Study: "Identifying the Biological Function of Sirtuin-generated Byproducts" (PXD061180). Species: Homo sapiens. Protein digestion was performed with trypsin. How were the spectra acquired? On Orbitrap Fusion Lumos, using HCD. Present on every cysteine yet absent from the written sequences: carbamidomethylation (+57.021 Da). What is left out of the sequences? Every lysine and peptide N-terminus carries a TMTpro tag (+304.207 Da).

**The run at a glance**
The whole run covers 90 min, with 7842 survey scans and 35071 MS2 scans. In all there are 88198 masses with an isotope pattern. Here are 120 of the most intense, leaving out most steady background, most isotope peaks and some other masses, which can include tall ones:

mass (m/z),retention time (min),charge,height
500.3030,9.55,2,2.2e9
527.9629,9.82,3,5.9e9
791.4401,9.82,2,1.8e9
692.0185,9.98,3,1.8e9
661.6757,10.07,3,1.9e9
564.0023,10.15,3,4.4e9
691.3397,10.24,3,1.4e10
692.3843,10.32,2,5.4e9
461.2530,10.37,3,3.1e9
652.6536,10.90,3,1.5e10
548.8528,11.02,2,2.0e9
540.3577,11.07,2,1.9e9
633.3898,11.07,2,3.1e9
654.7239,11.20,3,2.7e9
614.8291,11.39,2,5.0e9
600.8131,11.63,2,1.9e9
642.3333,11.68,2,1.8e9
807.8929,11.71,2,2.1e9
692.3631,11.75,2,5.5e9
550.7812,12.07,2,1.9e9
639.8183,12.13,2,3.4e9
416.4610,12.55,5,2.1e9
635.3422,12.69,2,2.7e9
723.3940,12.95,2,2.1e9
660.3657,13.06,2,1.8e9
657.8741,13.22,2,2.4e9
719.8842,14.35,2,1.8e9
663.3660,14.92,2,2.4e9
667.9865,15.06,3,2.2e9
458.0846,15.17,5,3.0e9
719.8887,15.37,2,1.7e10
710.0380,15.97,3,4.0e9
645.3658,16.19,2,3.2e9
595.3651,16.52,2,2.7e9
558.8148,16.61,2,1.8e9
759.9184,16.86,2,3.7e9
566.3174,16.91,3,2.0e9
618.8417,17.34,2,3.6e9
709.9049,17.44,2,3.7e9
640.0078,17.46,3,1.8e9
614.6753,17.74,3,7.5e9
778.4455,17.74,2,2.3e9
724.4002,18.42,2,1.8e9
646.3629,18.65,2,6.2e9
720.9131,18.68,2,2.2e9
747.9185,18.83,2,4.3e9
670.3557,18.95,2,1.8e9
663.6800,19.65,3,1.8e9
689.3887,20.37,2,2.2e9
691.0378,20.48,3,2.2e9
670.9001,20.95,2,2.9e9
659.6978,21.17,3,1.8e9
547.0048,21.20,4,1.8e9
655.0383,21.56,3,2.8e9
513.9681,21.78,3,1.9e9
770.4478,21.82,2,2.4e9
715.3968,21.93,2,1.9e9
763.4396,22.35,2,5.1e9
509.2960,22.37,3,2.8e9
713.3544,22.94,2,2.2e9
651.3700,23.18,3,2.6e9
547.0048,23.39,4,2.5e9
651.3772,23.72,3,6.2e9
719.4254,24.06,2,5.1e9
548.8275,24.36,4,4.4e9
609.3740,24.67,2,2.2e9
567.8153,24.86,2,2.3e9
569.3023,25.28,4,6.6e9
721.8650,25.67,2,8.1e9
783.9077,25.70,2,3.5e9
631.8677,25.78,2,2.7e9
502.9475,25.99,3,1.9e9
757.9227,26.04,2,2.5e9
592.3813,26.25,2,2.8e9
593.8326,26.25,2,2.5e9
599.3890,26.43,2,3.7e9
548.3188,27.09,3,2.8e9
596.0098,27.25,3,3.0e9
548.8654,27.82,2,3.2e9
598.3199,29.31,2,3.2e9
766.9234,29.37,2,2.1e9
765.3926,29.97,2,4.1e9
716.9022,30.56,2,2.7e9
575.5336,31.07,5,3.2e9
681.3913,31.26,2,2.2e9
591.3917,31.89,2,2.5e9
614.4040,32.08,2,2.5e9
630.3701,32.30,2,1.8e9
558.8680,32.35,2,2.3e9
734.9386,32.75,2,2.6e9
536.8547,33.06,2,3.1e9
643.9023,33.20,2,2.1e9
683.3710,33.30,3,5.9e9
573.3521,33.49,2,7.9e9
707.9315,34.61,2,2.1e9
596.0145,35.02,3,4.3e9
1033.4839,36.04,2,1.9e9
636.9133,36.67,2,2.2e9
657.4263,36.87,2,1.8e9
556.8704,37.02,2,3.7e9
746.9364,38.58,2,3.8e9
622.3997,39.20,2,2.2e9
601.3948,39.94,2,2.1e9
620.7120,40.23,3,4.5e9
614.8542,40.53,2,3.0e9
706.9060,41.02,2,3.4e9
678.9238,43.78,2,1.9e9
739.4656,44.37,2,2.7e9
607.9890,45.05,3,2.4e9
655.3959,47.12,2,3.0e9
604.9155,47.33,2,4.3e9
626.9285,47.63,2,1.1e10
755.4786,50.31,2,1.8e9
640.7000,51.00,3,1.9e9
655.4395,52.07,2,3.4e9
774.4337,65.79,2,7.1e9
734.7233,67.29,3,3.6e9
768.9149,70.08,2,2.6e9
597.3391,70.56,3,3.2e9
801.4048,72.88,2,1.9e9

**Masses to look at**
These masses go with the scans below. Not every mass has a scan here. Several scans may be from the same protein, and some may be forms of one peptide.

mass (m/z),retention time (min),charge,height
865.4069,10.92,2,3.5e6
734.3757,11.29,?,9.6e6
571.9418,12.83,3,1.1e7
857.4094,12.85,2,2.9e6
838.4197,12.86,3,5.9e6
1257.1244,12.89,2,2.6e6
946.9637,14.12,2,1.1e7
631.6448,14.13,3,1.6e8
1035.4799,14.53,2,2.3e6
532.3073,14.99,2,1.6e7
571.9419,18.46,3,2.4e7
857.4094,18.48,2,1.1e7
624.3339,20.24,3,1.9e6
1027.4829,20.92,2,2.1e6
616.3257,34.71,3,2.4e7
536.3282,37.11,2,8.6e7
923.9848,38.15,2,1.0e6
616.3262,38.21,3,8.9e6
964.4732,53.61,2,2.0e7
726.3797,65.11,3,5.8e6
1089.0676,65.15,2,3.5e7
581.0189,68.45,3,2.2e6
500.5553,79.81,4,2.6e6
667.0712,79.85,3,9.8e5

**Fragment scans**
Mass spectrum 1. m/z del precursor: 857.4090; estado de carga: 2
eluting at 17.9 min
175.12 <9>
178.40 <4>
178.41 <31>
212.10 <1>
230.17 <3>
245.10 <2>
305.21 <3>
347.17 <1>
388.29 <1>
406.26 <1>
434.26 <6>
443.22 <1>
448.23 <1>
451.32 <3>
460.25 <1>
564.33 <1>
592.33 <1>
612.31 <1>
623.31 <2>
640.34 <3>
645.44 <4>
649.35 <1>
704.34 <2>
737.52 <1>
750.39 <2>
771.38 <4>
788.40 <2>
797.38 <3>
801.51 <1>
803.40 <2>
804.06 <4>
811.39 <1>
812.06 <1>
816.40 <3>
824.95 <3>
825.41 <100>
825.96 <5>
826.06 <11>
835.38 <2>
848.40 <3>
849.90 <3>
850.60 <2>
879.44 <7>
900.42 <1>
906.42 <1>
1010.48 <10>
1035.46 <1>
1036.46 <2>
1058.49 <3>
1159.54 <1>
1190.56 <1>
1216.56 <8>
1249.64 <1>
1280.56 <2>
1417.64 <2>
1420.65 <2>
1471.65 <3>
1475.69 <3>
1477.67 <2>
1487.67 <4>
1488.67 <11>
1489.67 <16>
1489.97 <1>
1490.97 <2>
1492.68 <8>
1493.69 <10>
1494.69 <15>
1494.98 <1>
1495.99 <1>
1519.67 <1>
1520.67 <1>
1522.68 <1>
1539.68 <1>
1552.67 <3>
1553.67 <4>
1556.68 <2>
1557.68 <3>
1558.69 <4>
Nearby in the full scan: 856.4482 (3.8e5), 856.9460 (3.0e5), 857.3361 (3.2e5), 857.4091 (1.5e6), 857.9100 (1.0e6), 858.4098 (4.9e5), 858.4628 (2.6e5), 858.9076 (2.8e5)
First choice: EGTGTEMPM(ox)IGDR
Certainty: 90%
From: Peptidyl-prolyl cis-trans isomerase FKBP4 (FKBP4, Q02790)
Annotated peaks: [(175.12, "y1"), (347.17, "y3"), (460.25, "y4"), (704.34, "y6"), (835.38, "y7"), (1280.56, "y12"), (434.26, "b1"), (592.33, "b3"), (649.35, "b4"), (750.39, "b5"), (879.44, "b6"), (1010.48, "b7"), (443.22, "y4-NH3"), (640.34, "y6-CH4SO"), (771.38, "y7-CH4SO"), (900.42, "y8-CH4SO"), (1058.49, "y10-CH4SO"), (1159.54, "y11-CH4SO"), (1216.56, "y12-CH4SO"), (1190.56, "b9-CH4SO"), (406.26, "a1"), (564.33, "a3"), (825.41, "precursor-CH4SO++"), (848.40, "precursor-H2O++"), (305.21, "intact tag")]

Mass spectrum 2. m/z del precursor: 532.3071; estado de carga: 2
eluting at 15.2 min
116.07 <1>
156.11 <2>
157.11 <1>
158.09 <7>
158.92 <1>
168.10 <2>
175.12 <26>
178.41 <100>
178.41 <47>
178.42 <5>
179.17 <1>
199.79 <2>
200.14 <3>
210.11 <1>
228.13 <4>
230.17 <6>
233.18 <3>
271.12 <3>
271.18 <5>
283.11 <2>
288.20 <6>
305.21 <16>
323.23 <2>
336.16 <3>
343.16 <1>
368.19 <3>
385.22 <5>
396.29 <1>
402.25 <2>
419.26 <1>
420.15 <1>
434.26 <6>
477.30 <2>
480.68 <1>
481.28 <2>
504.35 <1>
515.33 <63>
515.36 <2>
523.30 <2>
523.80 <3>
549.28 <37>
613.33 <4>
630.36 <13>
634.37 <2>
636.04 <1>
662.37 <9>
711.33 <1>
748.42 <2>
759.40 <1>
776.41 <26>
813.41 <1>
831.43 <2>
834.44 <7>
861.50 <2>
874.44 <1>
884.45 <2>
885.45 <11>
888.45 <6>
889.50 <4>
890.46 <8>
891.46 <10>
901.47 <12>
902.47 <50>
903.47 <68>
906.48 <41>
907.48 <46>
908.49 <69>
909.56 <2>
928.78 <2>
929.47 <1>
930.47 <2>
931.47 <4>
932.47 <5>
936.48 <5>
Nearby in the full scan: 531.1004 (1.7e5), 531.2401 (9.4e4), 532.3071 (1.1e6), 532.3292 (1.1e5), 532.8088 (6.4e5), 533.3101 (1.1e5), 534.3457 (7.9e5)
First choice: EDGGIIR
Certainty: 70%
Other contenders: EDGVALR (prob. 10%); something else (prob. 20%)
Another sequence also explains some of the peaks.
From: Peptidyl-prolyl cis-trans isomerase FKBP4 (FKBP4, Q02790) (or a close relative), if the peptide is right
Annotated peaks (first sequence): [(175.12, "y1"), (288.20, "y2"), (515.33, "y5"), (630.36, "y6"), (434.26, "b1"), (549.28, "b2"), (776.41, "b5"), (889.50, "b6"), (157.11, "y1-H2O"), (158.09, "y1-NH3"), (271.18, "y2-NH3"), (613.33, "y6-NH3"), (748.42, "a5"), (861.50, "a6"), (523.30, "precursor-H2O++"), (523.80, "precursor-NH3++"), (228.13, "int(GGI)"), (343.16, "int(DGGI)"), (305.21, "intact tag")]

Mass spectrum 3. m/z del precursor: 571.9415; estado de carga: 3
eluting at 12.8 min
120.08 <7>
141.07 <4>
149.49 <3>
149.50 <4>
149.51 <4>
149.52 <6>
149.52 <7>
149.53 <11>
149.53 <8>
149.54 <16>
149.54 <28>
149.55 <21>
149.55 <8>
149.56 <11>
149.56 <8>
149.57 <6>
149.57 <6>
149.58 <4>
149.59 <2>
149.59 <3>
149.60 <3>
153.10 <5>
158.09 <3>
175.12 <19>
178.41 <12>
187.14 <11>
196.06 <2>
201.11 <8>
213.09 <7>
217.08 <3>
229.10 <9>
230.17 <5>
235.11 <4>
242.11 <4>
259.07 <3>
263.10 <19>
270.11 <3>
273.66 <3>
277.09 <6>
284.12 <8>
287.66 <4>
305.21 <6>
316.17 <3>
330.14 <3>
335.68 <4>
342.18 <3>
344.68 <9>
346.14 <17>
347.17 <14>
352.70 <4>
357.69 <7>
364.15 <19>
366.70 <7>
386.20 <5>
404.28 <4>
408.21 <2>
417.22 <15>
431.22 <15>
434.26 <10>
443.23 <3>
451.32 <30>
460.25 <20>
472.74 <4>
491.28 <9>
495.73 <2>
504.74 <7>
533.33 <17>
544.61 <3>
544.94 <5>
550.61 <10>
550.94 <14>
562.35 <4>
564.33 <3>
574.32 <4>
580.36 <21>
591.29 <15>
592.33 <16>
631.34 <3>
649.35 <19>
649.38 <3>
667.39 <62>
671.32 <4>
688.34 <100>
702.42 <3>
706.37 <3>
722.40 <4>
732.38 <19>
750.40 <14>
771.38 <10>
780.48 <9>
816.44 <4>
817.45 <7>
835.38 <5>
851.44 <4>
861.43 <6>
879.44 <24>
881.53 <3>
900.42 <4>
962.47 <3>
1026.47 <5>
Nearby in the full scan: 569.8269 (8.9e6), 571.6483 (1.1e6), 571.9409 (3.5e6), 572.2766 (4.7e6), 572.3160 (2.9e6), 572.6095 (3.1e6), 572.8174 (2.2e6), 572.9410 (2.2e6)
Same neutral mass as scan 1, at another charge, but 5 min earlier. A modification may sit on another residue here, which would move the fragments between the two sites. The peaks in common include that scan's b3, b4, b5, b6, y1, y3, y4 and y7.
First choice: EGTGTEM(ox)PMIGDR
Certainty: 99%
From: Peptidyl-prolyl cis-trans isomerase FKBP4 (FKBP4, Q02790)
Annotated peaks: [(175.12, "y1"), (347.17, "y3"), (460.25, "y4"), (591.29, "y5"), (688.34, "y6"), (344.68, "y6++"), (835.38, "y7"), (434.26, "b1"), (491.28, "b2"), (592.33, "b3"), (649.35, "b4"), (750.40, "b5"), (879.44, "b6"), (1026.47, "b7"), (158.09, "y1-NH3"), (330.14, "y3-NH3"), (443.23, "y4-NH3"), (671.32, "y6-NH3"), (771.38, "y7-CH4SO"), (900.42, "y8-CH4SO"), (574.32, "b3-H2O"), (631.34, "b4-H2O"), (732.38, "b5-H2O"), (861.43, "b6-H2O"), (962.47, "b7-CH4SO"), (564.33, "a3"), (722.40, "a5"), (851.44, "a6"), (550.61, "precursor-CH4SO+++"), (342.18, "int(PMI)"), (305.21, "intact tag"), (550.94, "precursor-CH4SO+++ iso1")]

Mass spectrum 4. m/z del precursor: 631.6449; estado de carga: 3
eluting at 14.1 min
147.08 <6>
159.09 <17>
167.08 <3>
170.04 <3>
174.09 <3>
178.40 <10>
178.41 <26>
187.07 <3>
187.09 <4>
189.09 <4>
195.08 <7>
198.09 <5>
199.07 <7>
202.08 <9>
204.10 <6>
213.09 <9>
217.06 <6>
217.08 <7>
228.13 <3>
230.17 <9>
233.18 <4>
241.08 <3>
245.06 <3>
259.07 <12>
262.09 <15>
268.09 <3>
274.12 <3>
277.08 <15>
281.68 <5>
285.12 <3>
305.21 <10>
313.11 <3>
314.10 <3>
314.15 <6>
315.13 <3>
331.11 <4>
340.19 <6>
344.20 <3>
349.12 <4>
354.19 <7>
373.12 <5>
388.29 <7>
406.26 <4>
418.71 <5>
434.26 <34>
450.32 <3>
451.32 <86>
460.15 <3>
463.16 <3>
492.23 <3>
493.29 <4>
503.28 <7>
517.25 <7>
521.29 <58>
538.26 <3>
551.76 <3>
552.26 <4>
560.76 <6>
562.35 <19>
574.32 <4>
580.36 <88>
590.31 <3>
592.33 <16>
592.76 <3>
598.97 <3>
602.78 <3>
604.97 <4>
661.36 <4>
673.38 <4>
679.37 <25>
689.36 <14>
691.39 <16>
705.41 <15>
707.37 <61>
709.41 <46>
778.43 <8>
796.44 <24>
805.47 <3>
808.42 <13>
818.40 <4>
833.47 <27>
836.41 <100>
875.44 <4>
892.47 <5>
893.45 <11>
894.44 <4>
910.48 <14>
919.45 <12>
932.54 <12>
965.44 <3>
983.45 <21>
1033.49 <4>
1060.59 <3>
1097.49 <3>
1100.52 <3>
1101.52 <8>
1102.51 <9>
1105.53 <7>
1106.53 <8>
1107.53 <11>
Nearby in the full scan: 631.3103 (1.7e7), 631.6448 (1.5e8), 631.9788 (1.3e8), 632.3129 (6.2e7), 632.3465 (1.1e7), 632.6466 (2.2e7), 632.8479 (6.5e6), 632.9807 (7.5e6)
First choice: ESWEM(ox)NSEEK
Certainty: 99%
From: Peptidyl-prolyl cis-trans isomerase FKBP4 (FKBP4, Q02790)
Annotated peaks: [(451.32, "y1"), (580.36, "y2"), (709.41, "y3"), (796.44, "y4"), (910.48, "y5"), (434.26, "b1"), (521.29, "b2"), (707.37, "b3"), (836.41, "b4"), (983.45, "b5"), (1097.49, "b6"), (562.35, "y2-H2O"), (281.68, "y2-H2O++"), (691.39, "y3-H2O"), (778.43, "y4-H2O"), (892.47, "y5-H2O"), (893.45, "y5-NH3"), (503.28, "b2-H2O"), (689.36, "b3-H2O"), (818.40, "b4-H2O"), (919.45, "b5-CH4SO"), (965.44, "b5-H2O"), (1033.49, "b6-CH4SO"), (406.26, "a1"), (493.29, "a2"), (679.37, "a3"), (808.42, "a4"), (174.09, "int(NS-CO)"), (189.09, "int(SE-CO)"), (199.07, "int(SE-H2O)"), (202.08, "int(NS)"), (217.08, "int(SE)"), (259.07, "int(EM(ox)-H2O)"), (262.09, "int(M(ox)N)"), (274.12, "int(SW)"), (277.08, "int(EM(ox))"), (331.11, "int(M(ox)NS-H2O)"), (349.12, "int(M(ox)NS)"), (463.16, "int(WEM(ox))"), (159.09, "immonium W"), (305.21, "intact tag")]

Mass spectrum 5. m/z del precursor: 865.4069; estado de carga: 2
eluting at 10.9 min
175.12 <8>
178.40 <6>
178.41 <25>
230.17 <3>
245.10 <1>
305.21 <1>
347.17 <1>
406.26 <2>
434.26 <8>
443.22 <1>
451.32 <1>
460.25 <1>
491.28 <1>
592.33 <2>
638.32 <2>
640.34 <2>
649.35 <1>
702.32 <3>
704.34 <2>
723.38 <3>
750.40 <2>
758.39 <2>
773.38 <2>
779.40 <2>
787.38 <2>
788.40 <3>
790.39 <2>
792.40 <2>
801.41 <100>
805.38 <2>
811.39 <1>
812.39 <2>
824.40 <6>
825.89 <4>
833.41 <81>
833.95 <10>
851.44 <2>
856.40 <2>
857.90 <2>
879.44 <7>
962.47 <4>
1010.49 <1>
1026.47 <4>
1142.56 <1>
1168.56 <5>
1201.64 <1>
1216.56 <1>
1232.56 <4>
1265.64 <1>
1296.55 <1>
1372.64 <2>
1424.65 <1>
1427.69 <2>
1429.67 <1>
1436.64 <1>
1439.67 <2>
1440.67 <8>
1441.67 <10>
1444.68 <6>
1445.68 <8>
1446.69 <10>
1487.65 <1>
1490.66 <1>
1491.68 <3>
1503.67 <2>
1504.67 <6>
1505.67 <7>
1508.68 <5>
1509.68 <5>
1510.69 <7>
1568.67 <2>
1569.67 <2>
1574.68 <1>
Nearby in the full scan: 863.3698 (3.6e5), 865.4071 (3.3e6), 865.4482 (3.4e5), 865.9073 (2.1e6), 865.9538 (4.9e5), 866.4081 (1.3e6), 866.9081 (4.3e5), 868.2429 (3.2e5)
Against scan 1, the neutral mass is about 16.00 Da heavier. Recurring here: scan 1's b3, b4, b5, b6, y1, y3, y4 and y6. Shifted by that mass: scan 1's b7 to 1026.47, y12 to 1296.55.
First choice: EGTGTEM(ox)PM(ox)IGDR
Certainty: 90%
From: Peptidyl-prolyl cis-trans isomerase FKBP4 (FKBP4, Q02790)
Annotated peaks: [(175.12, "y1"), (347.17, "y3"), (460.25, "y4"), (704.34, "y6"), (1296.55, "y12"), (434.26, "b1"), (491.28, "b2"), (592.33, "b3"), (649.35, "b4"), (750.40, "b5"), (879.44, "b6"), (1026.47, "b7"), (1440.67, "b11"), (443.22, "y4-NH3"), (640.34, "y6-CH4SO"), (787.38, "y7-CH4SO"), (1232.56, "y12-CH4SO"), (962.47, "b7-CH4SO"), (406.26, "a1"), (851.44, "a6"), (833.41, "precursor-CH4SO++"), (856.40, "precursor-H2O++"), (305.21, "intact tag"), (1441.67, "b11 iso1")]

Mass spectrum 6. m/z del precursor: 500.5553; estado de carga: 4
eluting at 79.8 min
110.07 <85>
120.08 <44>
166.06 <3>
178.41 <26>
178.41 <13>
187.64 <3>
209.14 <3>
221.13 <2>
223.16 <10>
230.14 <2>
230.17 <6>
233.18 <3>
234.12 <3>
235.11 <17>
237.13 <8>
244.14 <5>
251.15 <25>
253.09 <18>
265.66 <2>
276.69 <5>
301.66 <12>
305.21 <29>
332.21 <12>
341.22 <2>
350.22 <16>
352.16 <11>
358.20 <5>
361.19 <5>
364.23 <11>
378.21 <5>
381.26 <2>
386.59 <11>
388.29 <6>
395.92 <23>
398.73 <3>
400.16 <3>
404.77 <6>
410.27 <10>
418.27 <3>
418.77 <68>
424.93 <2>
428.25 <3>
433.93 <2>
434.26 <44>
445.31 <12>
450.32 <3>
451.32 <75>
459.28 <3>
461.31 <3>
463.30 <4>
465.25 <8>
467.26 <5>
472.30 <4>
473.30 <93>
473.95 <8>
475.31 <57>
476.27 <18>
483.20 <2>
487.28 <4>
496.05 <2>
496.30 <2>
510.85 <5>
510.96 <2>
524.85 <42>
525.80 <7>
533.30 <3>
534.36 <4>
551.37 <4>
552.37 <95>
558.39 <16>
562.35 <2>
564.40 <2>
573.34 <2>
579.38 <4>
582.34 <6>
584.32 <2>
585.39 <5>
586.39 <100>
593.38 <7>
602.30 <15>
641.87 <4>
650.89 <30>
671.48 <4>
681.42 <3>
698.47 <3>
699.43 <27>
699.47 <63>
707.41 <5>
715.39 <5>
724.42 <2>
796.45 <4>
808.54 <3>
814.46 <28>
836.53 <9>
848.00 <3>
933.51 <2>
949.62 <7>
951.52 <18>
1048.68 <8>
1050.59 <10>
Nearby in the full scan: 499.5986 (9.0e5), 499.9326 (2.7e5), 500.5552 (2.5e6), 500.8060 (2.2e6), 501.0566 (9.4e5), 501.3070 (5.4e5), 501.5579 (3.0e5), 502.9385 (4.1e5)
First choice: PALLHLVHDFTK
Certainty: 99%
From: Solute carrier family 12 member 2 (SLC12A2, P55011)
Annotated peaks: [(451.32, "y1"), (552.37, "y2"), (276.69, "y2++"), (699.43, "y3"), (350.22, "y3++"), (814.46, "y4"), (951.52, "y5"), (476.27, "y5++"), (1050.59, "y6"), (525.80, "y6++"), (582.34, "y7++"), (707.41, "y9++"), (473.30, "b2"), (586.39, "b3"), (699.47, "b4"), (836.53, "b5"), (418.77, "b5++"), (949.62, "b6"), (475.31, "b6++"), (1048.68, "b7"), (524.85, "b7++"), (593.38, "b8++"), (395.92, "b8+++"), (650.89, "b9++"), (434.26, "b9+++"), (724.42, "b10++"), (534.36, "y2-H2O"), (681.42, "y3-H2O"), (341.22, "y3-H2O++"), (796.45, "y4-H2O"), (398.73, "y4-H2O++"), (933.51, "y5-H2O"), (467.26, "y5-H2O++"), (573.34, "y7-H2O++"), (641.87, "y8-H2O++"), (445.31, "a2"), (558.39, "a3"), (671.48, "a4"), (808.54, "a5"), (496.05, "precursor-H2O++++"), (496.30, "precursor-NH3++++"), (209.14, "int(VH-CO)"), (223.16, "int(LH-CO)"), (237.13, "int(VH)"), (251.15, "int(LH)"), (253.09, "int(HD)"), (352.16, "int(VHD)"), (364.23, "int(LLH)"), (400.16, "int(HDF)"), (463.30, "int(LHLV)"), (465.25, "int(LVHD)"), (487.28, "int(HLVH)"), (110.07, "immonium H"), (120.08, "immonium F"), (305.21, "intact tag")]

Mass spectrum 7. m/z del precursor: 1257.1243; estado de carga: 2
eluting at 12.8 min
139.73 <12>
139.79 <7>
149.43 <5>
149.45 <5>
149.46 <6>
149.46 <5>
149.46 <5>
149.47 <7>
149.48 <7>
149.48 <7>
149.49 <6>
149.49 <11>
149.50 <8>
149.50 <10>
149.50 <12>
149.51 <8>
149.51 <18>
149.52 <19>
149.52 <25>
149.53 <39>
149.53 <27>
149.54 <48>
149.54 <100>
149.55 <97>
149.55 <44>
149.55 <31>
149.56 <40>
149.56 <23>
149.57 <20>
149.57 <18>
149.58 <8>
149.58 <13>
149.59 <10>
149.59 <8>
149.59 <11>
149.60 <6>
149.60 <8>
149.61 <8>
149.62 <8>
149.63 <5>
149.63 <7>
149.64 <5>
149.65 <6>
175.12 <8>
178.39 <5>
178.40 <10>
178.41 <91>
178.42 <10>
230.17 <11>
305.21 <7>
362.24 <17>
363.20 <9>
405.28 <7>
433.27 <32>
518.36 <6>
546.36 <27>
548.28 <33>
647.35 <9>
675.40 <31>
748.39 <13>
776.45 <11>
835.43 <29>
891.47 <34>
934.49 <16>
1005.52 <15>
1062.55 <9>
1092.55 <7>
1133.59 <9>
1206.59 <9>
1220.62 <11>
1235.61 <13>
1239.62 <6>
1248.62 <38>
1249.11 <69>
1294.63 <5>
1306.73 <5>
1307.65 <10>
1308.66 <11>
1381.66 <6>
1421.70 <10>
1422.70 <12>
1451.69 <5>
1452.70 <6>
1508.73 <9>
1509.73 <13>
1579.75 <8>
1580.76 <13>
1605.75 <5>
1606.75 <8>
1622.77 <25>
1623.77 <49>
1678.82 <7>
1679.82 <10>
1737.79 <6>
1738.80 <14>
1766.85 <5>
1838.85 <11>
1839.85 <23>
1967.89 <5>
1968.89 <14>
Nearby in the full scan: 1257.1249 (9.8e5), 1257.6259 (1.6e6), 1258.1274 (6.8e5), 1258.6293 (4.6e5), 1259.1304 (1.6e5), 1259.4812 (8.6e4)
First choice: GALETDNSNSSAQVSTVGQTSR
Certainty: 99%
From: Trinucleotide repeat-containing gene 6B protein (TNRC6B, Q9UPQ9)
Annotated peaks: [(175.12, "y1"), (363.20, "y3"), (548.28, "y5"), (647.35, "y6"), (748.39, "y7"), (835.43, "y8"), (934.49, "y9"), (1062.55, "y10"), (1133.59, "y11"), (1220.62, "y12"), (1307.65, "y13"), (1421.70, "y14"), (1508.73, "y15"), (1622.77, "y16"), (1737.79, "y17"), (1838.85, "y18"), (1967.89, "y19"), (362.24, "b1"), (433.27, "b2"), (546.36, "b3"), (675.40, "b4"), (776.45, "b5"), (891.47, "b6"), (1005.52, "b7"), (1092.55, "b8"), (1206.59, "b9"), (1451.69, "b12"), (1579.75, "b13"), (1678.82, "b14"), (1605.75, "y16-NH3"), (405.28, "a2"), (518.36, "a3"), (1248.62, "precursor-NH3++"), (305.21, "intact tag"), (1249.11, "precursor-NH3++ iso1"), (1308.66, "y13 iso1"), (1422.70, "y14 iso1"), (1452.70, "b12 iso1"), (1509.73, "y15 iso1"), (1580.76, "b13 iso1"), (1606.75, "y16-NH3 iso1"), (1623.77, "y16 iso1"), (1679.82, "b14 iso1"), (1839.85, "y18 iso1")]

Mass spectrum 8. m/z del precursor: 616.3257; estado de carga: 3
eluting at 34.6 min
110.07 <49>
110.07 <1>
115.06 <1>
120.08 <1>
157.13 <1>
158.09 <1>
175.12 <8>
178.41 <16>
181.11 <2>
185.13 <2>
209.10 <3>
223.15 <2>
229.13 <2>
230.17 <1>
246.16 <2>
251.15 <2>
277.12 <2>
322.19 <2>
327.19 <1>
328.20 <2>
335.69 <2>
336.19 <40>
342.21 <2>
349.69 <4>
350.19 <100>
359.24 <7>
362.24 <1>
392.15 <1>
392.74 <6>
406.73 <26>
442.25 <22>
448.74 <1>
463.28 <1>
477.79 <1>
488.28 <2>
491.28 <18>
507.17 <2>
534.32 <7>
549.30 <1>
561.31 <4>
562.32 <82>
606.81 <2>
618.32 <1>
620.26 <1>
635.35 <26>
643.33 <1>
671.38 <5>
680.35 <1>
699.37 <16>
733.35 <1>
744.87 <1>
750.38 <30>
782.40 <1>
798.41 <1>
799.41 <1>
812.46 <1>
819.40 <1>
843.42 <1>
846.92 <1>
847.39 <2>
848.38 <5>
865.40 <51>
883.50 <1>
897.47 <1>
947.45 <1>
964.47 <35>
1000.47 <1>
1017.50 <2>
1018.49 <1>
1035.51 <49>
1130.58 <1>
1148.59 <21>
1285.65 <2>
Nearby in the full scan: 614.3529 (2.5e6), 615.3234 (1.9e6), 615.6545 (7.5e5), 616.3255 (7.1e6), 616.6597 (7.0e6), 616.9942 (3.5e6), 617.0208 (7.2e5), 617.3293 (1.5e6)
First choice: GEAHLAVN(deam)DFELAR
Certainty: 99%
From: Peptidyl-prolyl cis-trans isomerase FKBP4 (FKBP4, Q02790)
Annotated peaks: [(175.12, "y1"), (246.16, "y2"), (359.24, "y3"), (488.28, "y4"), (635.35, "y5"), (750.38, "y6"), (865.40, "y7"), (964.47, "y8"), (1035.51, "y9"), (1148.59, "y10"), (1285.65, "y11"), (643.33, "y11++"), (362.24, "b1"), (491.28, "b2"), (562.32, "b3"), (699.37, "b4"), (350.19, "b4++"), (812.46, "b5"), (406.73, "b5++"), (883.50, "b6"), (442.25, "b6++"), (549.30, "b8++"), (606.81, "b9++"), (680.35, "b10++"), (744.87, "b11++"), (158.09, "y1-NH3"), (229.13, "y2-NH3"), (342.21, "y3-NH3"), (618.32, "y5-NH3"), (733.35, "y6-NH3"), (847.39, "y7-H2O"), (848.38, "y7-NH3"), (947.45, "y8-NH3"), (1017.50, "y9-H2O"), (1018.49, "y9-NH3"), (1130.58, "y10-H2O"), (463.28, "a2"), (534.32, "a3"), (671.38, "a4"), (157.13, "int(LA-CO)"), (181.11, "int(AH-CO)"), (185.13, "int(LA)"), (209.10, "int(AH)"), (223.15, "int(HL-CO)"), (251.15, "int(HL)"), (277.12, "int(FE)"), (322.19, "int(AHL)"), (392.15, "int(DFE)"), (507.17, "int(N(deam)DFE)"), (110.07, "immonium H"), (120.08, "immonium F")]

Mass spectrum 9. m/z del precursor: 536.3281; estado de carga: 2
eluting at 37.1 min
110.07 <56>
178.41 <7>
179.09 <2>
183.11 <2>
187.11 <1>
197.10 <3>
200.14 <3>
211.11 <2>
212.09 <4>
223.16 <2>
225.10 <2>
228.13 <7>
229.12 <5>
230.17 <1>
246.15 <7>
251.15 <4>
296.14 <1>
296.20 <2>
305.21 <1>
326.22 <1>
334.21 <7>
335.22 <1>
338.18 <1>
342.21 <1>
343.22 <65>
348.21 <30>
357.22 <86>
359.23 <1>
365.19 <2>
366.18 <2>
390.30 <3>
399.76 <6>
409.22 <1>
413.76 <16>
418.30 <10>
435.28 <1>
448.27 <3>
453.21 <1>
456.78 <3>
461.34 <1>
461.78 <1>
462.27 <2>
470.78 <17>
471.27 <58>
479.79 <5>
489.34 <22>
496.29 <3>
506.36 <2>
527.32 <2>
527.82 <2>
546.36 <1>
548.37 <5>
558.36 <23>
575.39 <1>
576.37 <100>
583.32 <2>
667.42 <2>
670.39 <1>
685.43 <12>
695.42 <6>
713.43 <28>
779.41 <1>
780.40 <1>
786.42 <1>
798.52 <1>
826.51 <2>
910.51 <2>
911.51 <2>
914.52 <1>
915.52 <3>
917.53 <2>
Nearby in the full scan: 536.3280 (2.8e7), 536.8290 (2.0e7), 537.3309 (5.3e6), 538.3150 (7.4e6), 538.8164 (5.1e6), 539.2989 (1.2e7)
First choice: LASHLNL
Certainty: 99%
From: Peptidyl-prolyl cis-trans isomerase FKBP4 (FKBP4, Q02790)
Annotated peaks: [(246.15, "y2"), (359.23, "y3"), (496.29, "y4"), (583.32, "y5"), (418.30, "b1"), (489.34, "b2"), (576.37, "b3"), (713.43, "b4"), (357.22, "b4++"), (826.51, "b5"), (413.76, "b5++"), (470.78, "b6++"), (228.13, "y2-H2O"), (229.12, "y2-NH3"), (558.36, "b3-H2O"), (695.42, "b4-H2O"), (348.21, "b4-H2O++"), (461.78, "b6-H2O++"), (462.27, "b6-NH3++"), (390.30, "a1"), (461.34, "a2"), (548.37, "a3"), (685.43, "a4"), (798.52, "a5"), (527.32, "precursor-H2O++"), (527.82, "precursor-NH3++"), (197.10, "int(SH-CO)"), (223.16, "int(HL-CO)"), (225.10, "int(SH)"), (251.15, "int(HL)"), (296.14, "int(ASH)"), (338.18, "int(SHL)"), (365.19, "int(HLN)"), (409.22, "int(ASHL)"), (110.07, "immonium H"), (305.21, "intact tag")]

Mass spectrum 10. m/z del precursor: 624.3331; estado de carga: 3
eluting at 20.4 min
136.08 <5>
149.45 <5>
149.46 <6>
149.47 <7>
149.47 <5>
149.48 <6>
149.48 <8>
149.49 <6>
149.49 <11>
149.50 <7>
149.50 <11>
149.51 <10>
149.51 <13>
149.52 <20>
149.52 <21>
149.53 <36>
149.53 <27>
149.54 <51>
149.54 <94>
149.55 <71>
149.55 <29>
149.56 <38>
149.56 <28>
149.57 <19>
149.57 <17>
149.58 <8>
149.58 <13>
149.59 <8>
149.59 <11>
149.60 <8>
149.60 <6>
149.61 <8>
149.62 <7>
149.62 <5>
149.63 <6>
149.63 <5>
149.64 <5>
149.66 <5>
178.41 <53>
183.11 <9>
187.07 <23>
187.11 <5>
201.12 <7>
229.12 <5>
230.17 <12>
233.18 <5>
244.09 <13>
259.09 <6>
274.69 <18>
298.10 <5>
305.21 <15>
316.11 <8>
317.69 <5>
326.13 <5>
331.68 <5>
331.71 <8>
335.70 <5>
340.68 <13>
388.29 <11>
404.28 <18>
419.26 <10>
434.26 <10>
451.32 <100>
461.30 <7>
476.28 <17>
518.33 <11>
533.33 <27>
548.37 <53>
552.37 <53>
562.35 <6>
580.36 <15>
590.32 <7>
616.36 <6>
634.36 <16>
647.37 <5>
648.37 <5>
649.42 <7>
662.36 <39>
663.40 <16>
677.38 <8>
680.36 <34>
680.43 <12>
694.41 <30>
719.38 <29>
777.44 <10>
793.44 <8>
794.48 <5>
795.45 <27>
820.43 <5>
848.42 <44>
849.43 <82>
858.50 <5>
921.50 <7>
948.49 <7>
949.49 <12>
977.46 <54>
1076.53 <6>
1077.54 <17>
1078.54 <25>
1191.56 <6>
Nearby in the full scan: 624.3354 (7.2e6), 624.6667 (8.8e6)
First choice: NGWGEEVDQTK
Certainty: 99%
From: Trinucleotide repeat-containing gene 6B protein (TNRC6B, Q9UPQ9)
Annotated peaks: [(451.32, "y1"), (552.37, "y2"), (680.43, "y3"), (795.45, "y4"), (419.26, "b1"), (476.28, "b2"), (662.36, "b3"), (719.38, "b4"), (848.42, "b5"), (977.46, "b6"), (1076.53, "b7"), (1191.56, "b8"), (663.40, "y3-NH3"), (331.71, "y3-H2O++"), (777.44, "y4-H2O"), (634.36, "a3"), (820.43, "a5"), (298.10, "int(GEE-H2O)"), (316.11, "int(GEE)"), (305.21, "intact tag")]

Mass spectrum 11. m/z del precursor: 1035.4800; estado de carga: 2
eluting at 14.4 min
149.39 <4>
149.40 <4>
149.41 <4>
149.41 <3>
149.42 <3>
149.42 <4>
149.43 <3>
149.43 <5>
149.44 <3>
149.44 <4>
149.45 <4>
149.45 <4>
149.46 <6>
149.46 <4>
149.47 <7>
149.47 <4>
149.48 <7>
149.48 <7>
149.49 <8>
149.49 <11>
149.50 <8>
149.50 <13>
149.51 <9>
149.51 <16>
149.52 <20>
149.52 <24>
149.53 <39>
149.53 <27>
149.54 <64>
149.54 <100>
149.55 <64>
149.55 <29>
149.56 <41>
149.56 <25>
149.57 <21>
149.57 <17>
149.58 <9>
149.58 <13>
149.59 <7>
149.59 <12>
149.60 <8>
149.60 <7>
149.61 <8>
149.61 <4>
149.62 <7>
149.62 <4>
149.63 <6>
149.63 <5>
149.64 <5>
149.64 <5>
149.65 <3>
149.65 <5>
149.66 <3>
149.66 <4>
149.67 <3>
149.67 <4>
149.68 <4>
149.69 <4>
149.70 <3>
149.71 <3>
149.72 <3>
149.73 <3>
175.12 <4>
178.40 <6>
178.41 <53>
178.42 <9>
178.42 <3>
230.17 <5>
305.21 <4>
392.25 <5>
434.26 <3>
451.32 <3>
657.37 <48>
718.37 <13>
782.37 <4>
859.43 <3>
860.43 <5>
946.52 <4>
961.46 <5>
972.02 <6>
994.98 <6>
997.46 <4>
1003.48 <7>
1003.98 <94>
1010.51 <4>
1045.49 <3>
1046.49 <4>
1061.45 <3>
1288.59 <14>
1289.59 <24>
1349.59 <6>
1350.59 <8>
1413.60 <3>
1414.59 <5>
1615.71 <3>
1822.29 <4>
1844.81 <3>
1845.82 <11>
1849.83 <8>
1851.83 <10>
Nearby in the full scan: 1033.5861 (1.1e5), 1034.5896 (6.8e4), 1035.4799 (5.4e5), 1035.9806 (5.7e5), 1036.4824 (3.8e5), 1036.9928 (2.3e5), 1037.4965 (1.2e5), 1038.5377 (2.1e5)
First choice: SM(ox)QDGWGESDGPVTGAR
Certainty: 90%
From: Trinucleotide repeat-containing gene 6B protein (TNRC6B, Q9UPQ9)
Annotated peaks: [(175.12, "y1"), (657.37, "y7"), (859.43, "y9"), (1045.49, "y11"), (1288.59, "y13"), (392.25, "b1"), (782.37, "b4"), (1413.60, "b10"), (718.37, "b4-CH4SO"), (1349.59, "b10-CH4SO"), (1003.48, "precursor-CH4SO++"), (305.21, "intact tag"), (1046.49, "y11 iso1"), (1350.59, "b10-CH4SO iso1")]

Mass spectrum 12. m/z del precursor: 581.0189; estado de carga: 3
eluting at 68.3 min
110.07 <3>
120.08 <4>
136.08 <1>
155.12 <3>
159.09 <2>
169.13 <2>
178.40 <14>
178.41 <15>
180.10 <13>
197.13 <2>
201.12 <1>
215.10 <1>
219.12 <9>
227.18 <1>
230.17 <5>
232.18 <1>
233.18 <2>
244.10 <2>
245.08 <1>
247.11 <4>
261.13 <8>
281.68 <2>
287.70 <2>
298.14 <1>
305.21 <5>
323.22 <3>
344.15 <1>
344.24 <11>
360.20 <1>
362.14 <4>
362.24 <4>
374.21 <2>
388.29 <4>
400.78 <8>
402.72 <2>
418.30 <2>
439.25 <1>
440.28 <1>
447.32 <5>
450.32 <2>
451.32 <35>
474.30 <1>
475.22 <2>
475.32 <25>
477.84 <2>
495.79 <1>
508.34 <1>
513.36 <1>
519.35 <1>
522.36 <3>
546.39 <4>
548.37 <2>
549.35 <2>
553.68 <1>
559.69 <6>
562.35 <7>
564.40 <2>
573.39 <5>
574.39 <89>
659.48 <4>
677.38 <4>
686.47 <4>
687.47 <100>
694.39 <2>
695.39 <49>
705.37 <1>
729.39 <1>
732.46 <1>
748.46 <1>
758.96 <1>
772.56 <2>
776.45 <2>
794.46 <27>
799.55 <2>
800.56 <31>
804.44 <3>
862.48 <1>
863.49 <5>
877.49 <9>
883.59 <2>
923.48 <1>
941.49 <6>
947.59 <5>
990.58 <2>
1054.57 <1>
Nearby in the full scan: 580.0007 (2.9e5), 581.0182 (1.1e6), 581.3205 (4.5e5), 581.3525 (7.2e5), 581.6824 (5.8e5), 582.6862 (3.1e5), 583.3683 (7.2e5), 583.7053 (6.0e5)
First choice: GIVILM(ox)VDEK
Certainty: 99%
From: Exosome RNA helicase MTR4 (MTREX, P42285)
Annotated peaks: [(451.32, "y1"), (695.39, "y3"), (794.46, "y4"), (941.49, "y5"), (1054.57, "y6"), (362.24, "b1"), (475.32, "b2"), (574.39, "b3"), (687.47, "b4"), (800.56, "b5"), (947.59, "b6"), (562.35, "y2-H2O"), (281.68, "y2-H2O++"), (677.38, "y3-H2O"), (776.45, "y4-H2O"), (877.49, "y5-CH4SO"), (923.48, "y5-H2O"), (990.58, "y6-CH4SO"), (883.59, "b6-CH4SO"), (447.32, "a2"), (546.39, "a3"), (659.48, "a4"), (772.56, "a5"), (559.69, "precursor-CH4SO+++"), (215.10, "int(VD)"), (219.12, "int(M(ox)V-CO)"), (227.18, "int(IL)"), (245.08, "int(DE)"), (247.11, "int(M(ox)V)"), (261.13, "int(LM(ox))"), (344.15, "int(VDE)"), (360.20, "int(LM(ox)V)"), (362.14, "int(M(ox)VD)"), (374.21, "int(ILM(ox))"), (475.22, "int(LM(ox)VD)"), (305.21, "intact tag")]

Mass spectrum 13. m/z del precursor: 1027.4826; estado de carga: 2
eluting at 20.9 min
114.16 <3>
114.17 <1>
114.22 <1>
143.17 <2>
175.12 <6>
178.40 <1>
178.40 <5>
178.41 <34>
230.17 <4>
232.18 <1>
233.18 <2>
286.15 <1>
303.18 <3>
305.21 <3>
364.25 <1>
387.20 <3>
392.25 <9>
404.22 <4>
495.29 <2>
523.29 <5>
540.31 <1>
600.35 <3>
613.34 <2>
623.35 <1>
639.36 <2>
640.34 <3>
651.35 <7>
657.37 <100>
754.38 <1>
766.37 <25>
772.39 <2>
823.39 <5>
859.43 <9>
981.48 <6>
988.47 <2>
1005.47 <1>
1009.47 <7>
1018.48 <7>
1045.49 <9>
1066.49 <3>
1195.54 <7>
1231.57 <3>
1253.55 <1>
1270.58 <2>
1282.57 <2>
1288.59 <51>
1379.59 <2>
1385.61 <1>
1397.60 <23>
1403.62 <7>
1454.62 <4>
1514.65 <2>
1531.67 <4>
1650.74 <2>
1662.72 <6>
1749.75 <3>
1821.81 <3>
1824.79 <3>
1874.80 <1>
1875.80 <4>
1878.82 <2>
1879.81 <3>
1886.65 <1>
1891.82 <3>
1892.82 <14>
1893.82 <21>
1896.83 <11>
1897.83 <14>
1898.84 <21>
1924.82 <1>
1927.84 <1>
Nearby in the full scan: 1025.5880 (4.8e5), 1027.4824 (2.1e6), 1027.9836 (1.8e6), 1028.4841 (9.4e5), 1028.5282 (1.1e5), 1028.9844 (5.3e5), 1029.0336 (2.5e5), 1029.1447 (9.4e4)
Relative to scan 11, this peptide measures about 15.99 Da lighter. Shared peaks include scan 11's b1, y1, y7, y9, y11 and y13. Shifted by that mass: that scan's b4 to 766.37, b10 to 1397.60.
First choice: SMQDGWGESDGPVTGAR
Certainty: 99%
From: Trinucleotide repeat-containing gene 6B protein (TNRC6B, Q9UPQ9)
Annotated peaks: [(175.12, "y1"), (303.18, "y3"), (404.22, "y4"), (600.35, "y6"), (657.37, "y7"), (772.39, "y8"), (859.43, "y9"), (988.47, "y10"), (1045.49, "y11"), (1231.57, "y12"), (1288.59, "y13"), (1403.62, "y14"), (1531.67, "y15"), (1662.72, "y16"), (392.25, "b1"), (523.29, "b2"), (651.35, "b3"), (766.37, "b4"), (823.39, "b5"), (1009.47, "b6"), (1066.49, "b7"), (1195.54, "b8"), (1282.57, "b9"), (1397.60, "b10"), (1454.62, "b11"), (1650.74, "b13"), (286.15, "y3-NH3"), (387.20, "y4-NH3"), (639.36, "y7-H2O"), (640.34, "y7-NH3"), (754.38, "y8-H2O"), (1270.58, "y13-H2O"), (1385.61, "y14-H2O"), (1514.65, "y15-NH3"), (1379.59, "b10-H2O"), (364.25, "a1"), (495.29, "a2"), (623.35, "a3"), (981.48, "a6"), (1018.48, "precursor-H2O++"), (305.21, "intact tag")]

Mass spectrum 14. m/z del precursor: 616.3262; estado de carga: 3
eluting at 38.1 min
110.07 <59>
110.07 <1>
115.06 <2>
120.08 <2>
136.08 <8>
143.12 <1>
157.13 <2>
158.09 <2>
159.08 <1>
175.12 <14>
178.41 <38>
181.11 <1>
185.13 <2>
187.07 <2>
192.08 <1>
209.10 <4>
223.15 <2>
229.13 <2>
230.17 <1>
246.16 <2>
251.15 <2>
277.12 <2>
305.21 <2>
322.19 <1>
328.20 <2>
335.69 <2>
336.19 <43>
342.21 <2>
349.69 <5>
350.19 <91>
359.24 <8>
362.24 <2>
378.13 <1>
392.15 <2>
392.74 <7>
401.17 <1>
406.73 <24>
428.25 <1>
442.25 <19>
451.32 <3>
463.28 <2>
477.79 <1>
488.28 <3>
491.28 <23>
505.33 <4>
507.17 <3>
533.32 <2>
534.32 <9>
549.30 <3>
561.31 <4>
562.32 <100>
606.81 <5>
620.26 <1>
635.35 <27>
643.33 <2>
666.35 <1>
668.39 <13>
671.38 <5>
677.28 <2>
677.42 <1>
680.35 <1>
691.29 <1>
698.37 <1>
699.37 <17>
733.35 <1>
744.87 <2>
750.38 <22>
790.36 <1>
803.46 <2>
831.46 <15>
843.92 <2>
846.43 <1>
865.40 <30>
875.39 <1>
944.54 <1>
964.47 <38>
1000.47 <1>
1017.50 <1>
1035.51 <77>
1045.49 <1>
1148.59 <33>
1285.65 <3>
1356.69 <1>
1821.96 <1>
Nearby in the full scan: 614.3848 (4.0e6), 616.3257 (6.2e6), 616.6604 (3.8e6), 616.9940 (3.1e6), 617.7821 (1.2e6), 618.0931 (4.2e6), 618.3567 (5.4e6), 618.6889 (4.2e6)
The same precursor as scan 8, but 3 min later. Shared peaks include that scan's y5, y6, y7, y8, y9, y10, y11 and y11++.
First choice: GEAHLAVN(deam)DFELAR
Certainty: 99%
From: Peptidyl-prolyl cis-trans isomerase FKBP4 (FKBP4, Q02790)
Annotated peaks: [(175.12, "y1"), (246.16, "y2"), (359.24, "y3"), (488.28, "y4"), (635.35, "y5"), (750.38, "y6"), (865.40, "y7"), (964.47, "y8"), (1035.51, "y9"), (1148.59, "y10"), (1285.65, "y11"), (643.33, "y11++"), (1356.69, "y12"), (362.24, "b1"), (491.28, "b2"), (562.32, "b3"), (699.37, "b4"), (350.19, "b4++"), (406.73, "b5++"), (442.25, "b6++"), (549.30, "b8++"), (606.81, "b9++"), (680.35, "b10++"), (744.87, "b11++"), (158.09, "y1-NH3"), (229.13, "y2-NH3"), (342.21, "y3-NH3"), (733.35, "y6-NH3"), (1017.50, "y9-H2O"), (463.28, "a2"), (534.32, "a3"), (671.38, "a4"), (157.13, "int(LA-CO)"), (181.11, "int(AH-CO)"), (185.13, "int(LA)"), (209.10, "int(AH)"), (223.15, "int(HL-CO)"), (251.15, "int(HL)"), (277.12, "int(FE)"), (322.19, "int(AHL)"), (378.13, "int(N(deam)DF)"), (392.15, "int(DFE)"), (401.17, "int(AVN(deam)D)"), (507.17, "int(N(deam)DFE)"), (110.07, "immonium H"), (120.08, "immonium F"), (305.21, "intact tag")]

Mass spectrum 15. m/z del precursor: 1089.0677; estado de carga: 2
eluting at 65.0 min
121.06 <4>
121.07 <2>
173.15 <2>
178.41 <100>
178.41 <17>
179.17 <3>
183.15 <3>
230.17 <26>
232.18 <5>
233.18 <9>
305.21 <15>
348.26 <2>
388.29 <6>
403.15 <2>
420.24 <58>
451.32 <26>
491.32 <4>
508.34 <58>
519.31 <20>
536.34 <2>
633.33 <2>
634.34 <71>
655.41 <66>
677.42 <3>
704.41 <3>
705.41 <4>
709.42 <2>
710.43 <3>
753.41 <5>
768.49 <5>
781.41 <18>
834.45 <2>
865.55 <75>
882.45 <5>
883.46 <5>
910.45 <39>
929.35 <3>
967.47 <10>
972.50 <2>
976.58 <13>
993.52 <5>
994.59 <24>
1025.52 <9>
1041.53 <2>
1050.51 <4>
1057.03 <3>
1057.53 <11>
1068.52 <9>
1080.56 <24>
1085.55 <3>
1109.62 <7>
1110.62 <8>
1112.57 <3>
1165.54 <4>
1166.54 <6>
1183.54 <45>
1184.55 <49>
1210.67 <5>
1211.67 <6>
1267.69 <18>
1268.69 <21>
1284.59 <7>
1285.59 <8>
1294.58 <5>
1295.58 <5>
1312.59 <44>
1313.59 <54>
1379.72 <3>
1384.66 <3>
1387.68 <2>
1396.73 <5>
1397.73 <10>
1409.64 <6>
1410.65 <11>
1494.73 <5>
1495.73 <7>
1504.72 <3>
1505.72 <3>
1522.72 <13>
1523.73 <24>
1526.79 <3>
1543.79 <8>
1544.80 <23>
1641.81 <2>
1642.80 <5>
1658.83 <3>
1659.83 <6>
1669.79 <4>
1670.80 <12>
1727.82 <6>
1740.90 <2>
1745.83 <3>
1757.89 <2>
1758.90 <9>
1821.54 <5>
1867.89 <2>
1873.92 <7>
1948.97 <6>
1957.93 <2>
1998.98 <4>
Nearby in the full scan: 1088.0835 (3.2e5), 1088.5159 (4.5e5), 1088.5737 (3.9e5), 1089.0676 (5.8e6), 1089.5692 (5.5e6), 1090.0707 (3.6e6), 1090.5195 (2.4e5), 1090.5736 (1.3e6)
First choice: DVDFEGTDEPIFGK
Certainty: 99%
From: Exosome RNA helicase MTR4 (MTREX, P42285)
Annotated peaks: [(451.32, "y1"), (508.34, "y2"), (655.41, "y3"), (768.49, "y4"), (865.55, "y5"), (994.59, "y6"), (1109.62, "y7"), (1210.67, "y8"), (1267.69, "y9"), (1396.73, "y10"), (1543.79, "y11"), (1658.83, "y12"), (1757.89, "y13"), (420.24, "b1"), (519.31, "b2"), (634.34, "b3"), (781.41, "b4"), (910.45, "b5"), (967.47, "b6"), (1068.52, "b7"), (1183.54, "b8"), (1312.59, "b9"), (1409.64, "b10"), (1522.72, "b11"), (1669.79, "b12"), (976.58, "y6-H2O"), (1050.51, "b7-H2O"), (1165.54, "b8-H2O"), (1294.58, "b9-H2O"), (1504.72, "b11-H2O"), (491.32, "a2"), (753.41, "a4"), (882.45, "a5"), (1284.59, "a9"), (1494.73, "a11"), (1080.56, "precursor-NH3++"), (403.15, "int(EGTD)"), (305.21, "intact tag"), (883.46, "a5 iso1"), (1110.62, "y7 iso1"), (1166.54, "b8-H2O iso1"), (1184.55, "b8 iso1"), (1211.67, "y8 iso1"), (1268.69, "y9 iso1"), (1285.59, "a9 iso1"), (1295.58, "b9-H2O iso1"), (1313.59, "b9 iso1"), (1495.73, "a11 iso1"), (1505.72, "b11-H2O iso1")]

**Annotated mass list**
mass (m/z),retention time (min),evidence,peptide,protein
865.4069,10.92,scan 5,EGTGTEM(ox)PM(ox)IGDR,FKBP4
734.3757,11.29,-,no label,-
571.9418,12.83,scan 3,EGTGTEM(ox)PMIGDR,FKBP4
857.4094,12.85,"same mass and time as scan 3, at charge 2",EGTGTEM(ox)PMIGDR,FKBP4
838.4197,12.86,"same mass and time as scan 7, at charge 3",GALETDNSNSSAQVSTVGQTSR,TNRC6B
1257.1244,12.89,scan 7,GALETDNSNSSAQVSTVGQTSR,TNRC6B
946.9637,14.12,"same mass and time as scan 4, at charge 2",ESWEM(ox)NSEEK,FKBP4
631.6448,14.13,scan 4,ESWEM(ox)NSEEK,FKBP4
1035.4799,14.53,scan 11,SM(ox)QDGWGESDGPVTGAR,TNRC6B
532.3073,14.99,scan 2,EDGGIIR (uncertain),"FKBP4 (or a close relative), if the peptide is right"
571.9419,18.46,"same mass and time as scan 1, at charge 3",EGTGTEMPM(ox)IGDR,FKBP4
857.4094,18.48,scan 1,EGTGTEMPM(ox)IGDR,FKBP4
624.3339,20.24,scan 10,NGWGEEVDQTK,TNRC6B
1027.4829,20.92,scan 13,SMQDGWGESDGPVTGAR,TNRC6B
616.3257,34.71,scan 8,GEAHLAVN(deam)DFELAR,FKBP4
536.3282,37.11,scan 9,LASHLNL,FKBP4
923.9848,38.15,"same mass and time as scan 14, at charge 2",GEAHLAVN(deam)DFELAR,FKBP4
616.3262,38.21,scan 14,GEAHLAVN(deam)DFELAR,FKBP4
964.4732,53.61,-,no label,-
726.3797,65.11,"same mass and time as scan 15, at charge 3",DVDFEGTDEPIFGK,MTREX
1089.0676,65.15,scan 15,DVDFEGTDEPIFGK,MTREX
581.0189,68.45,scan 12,GIVILM(ox)VDEK,MTREX
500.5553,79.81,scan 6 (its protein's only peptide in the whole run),PALLHLVHDFTK,SLC12A2 (rests on one peptide)
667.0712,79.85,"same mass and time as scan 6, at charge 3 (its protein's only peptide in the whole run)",PALLHLVHDFTK,SLC12A2 (rests on one peptide)

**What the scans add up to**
- Scans 1, 3, 4, 5, 8, 9 and 14: 4 peptides of Peptidyl-prolyl cis-trans isomerase FKBP4 (FKBP4, Q02790). These scans cover residues 40-52, 257-266, 319-325 and 360-373 of its 459 residues. Scan 2 may belong here too.
- Scans 7, 10, 11 and 13: 3 peptides of Trinucleotide repeat-containing gene 6B protein (TNRC6B, Q9UPQ9). These scans cover residues 323-344, 747-757 and 992-1008 of its 1833 residues.
- Scans 12 and 15: 2 peptides of Exosome RNA helicase MTR4 (MTREX, P42285). These scans cover residues 65-78 and 533-542 of its 1042 residues.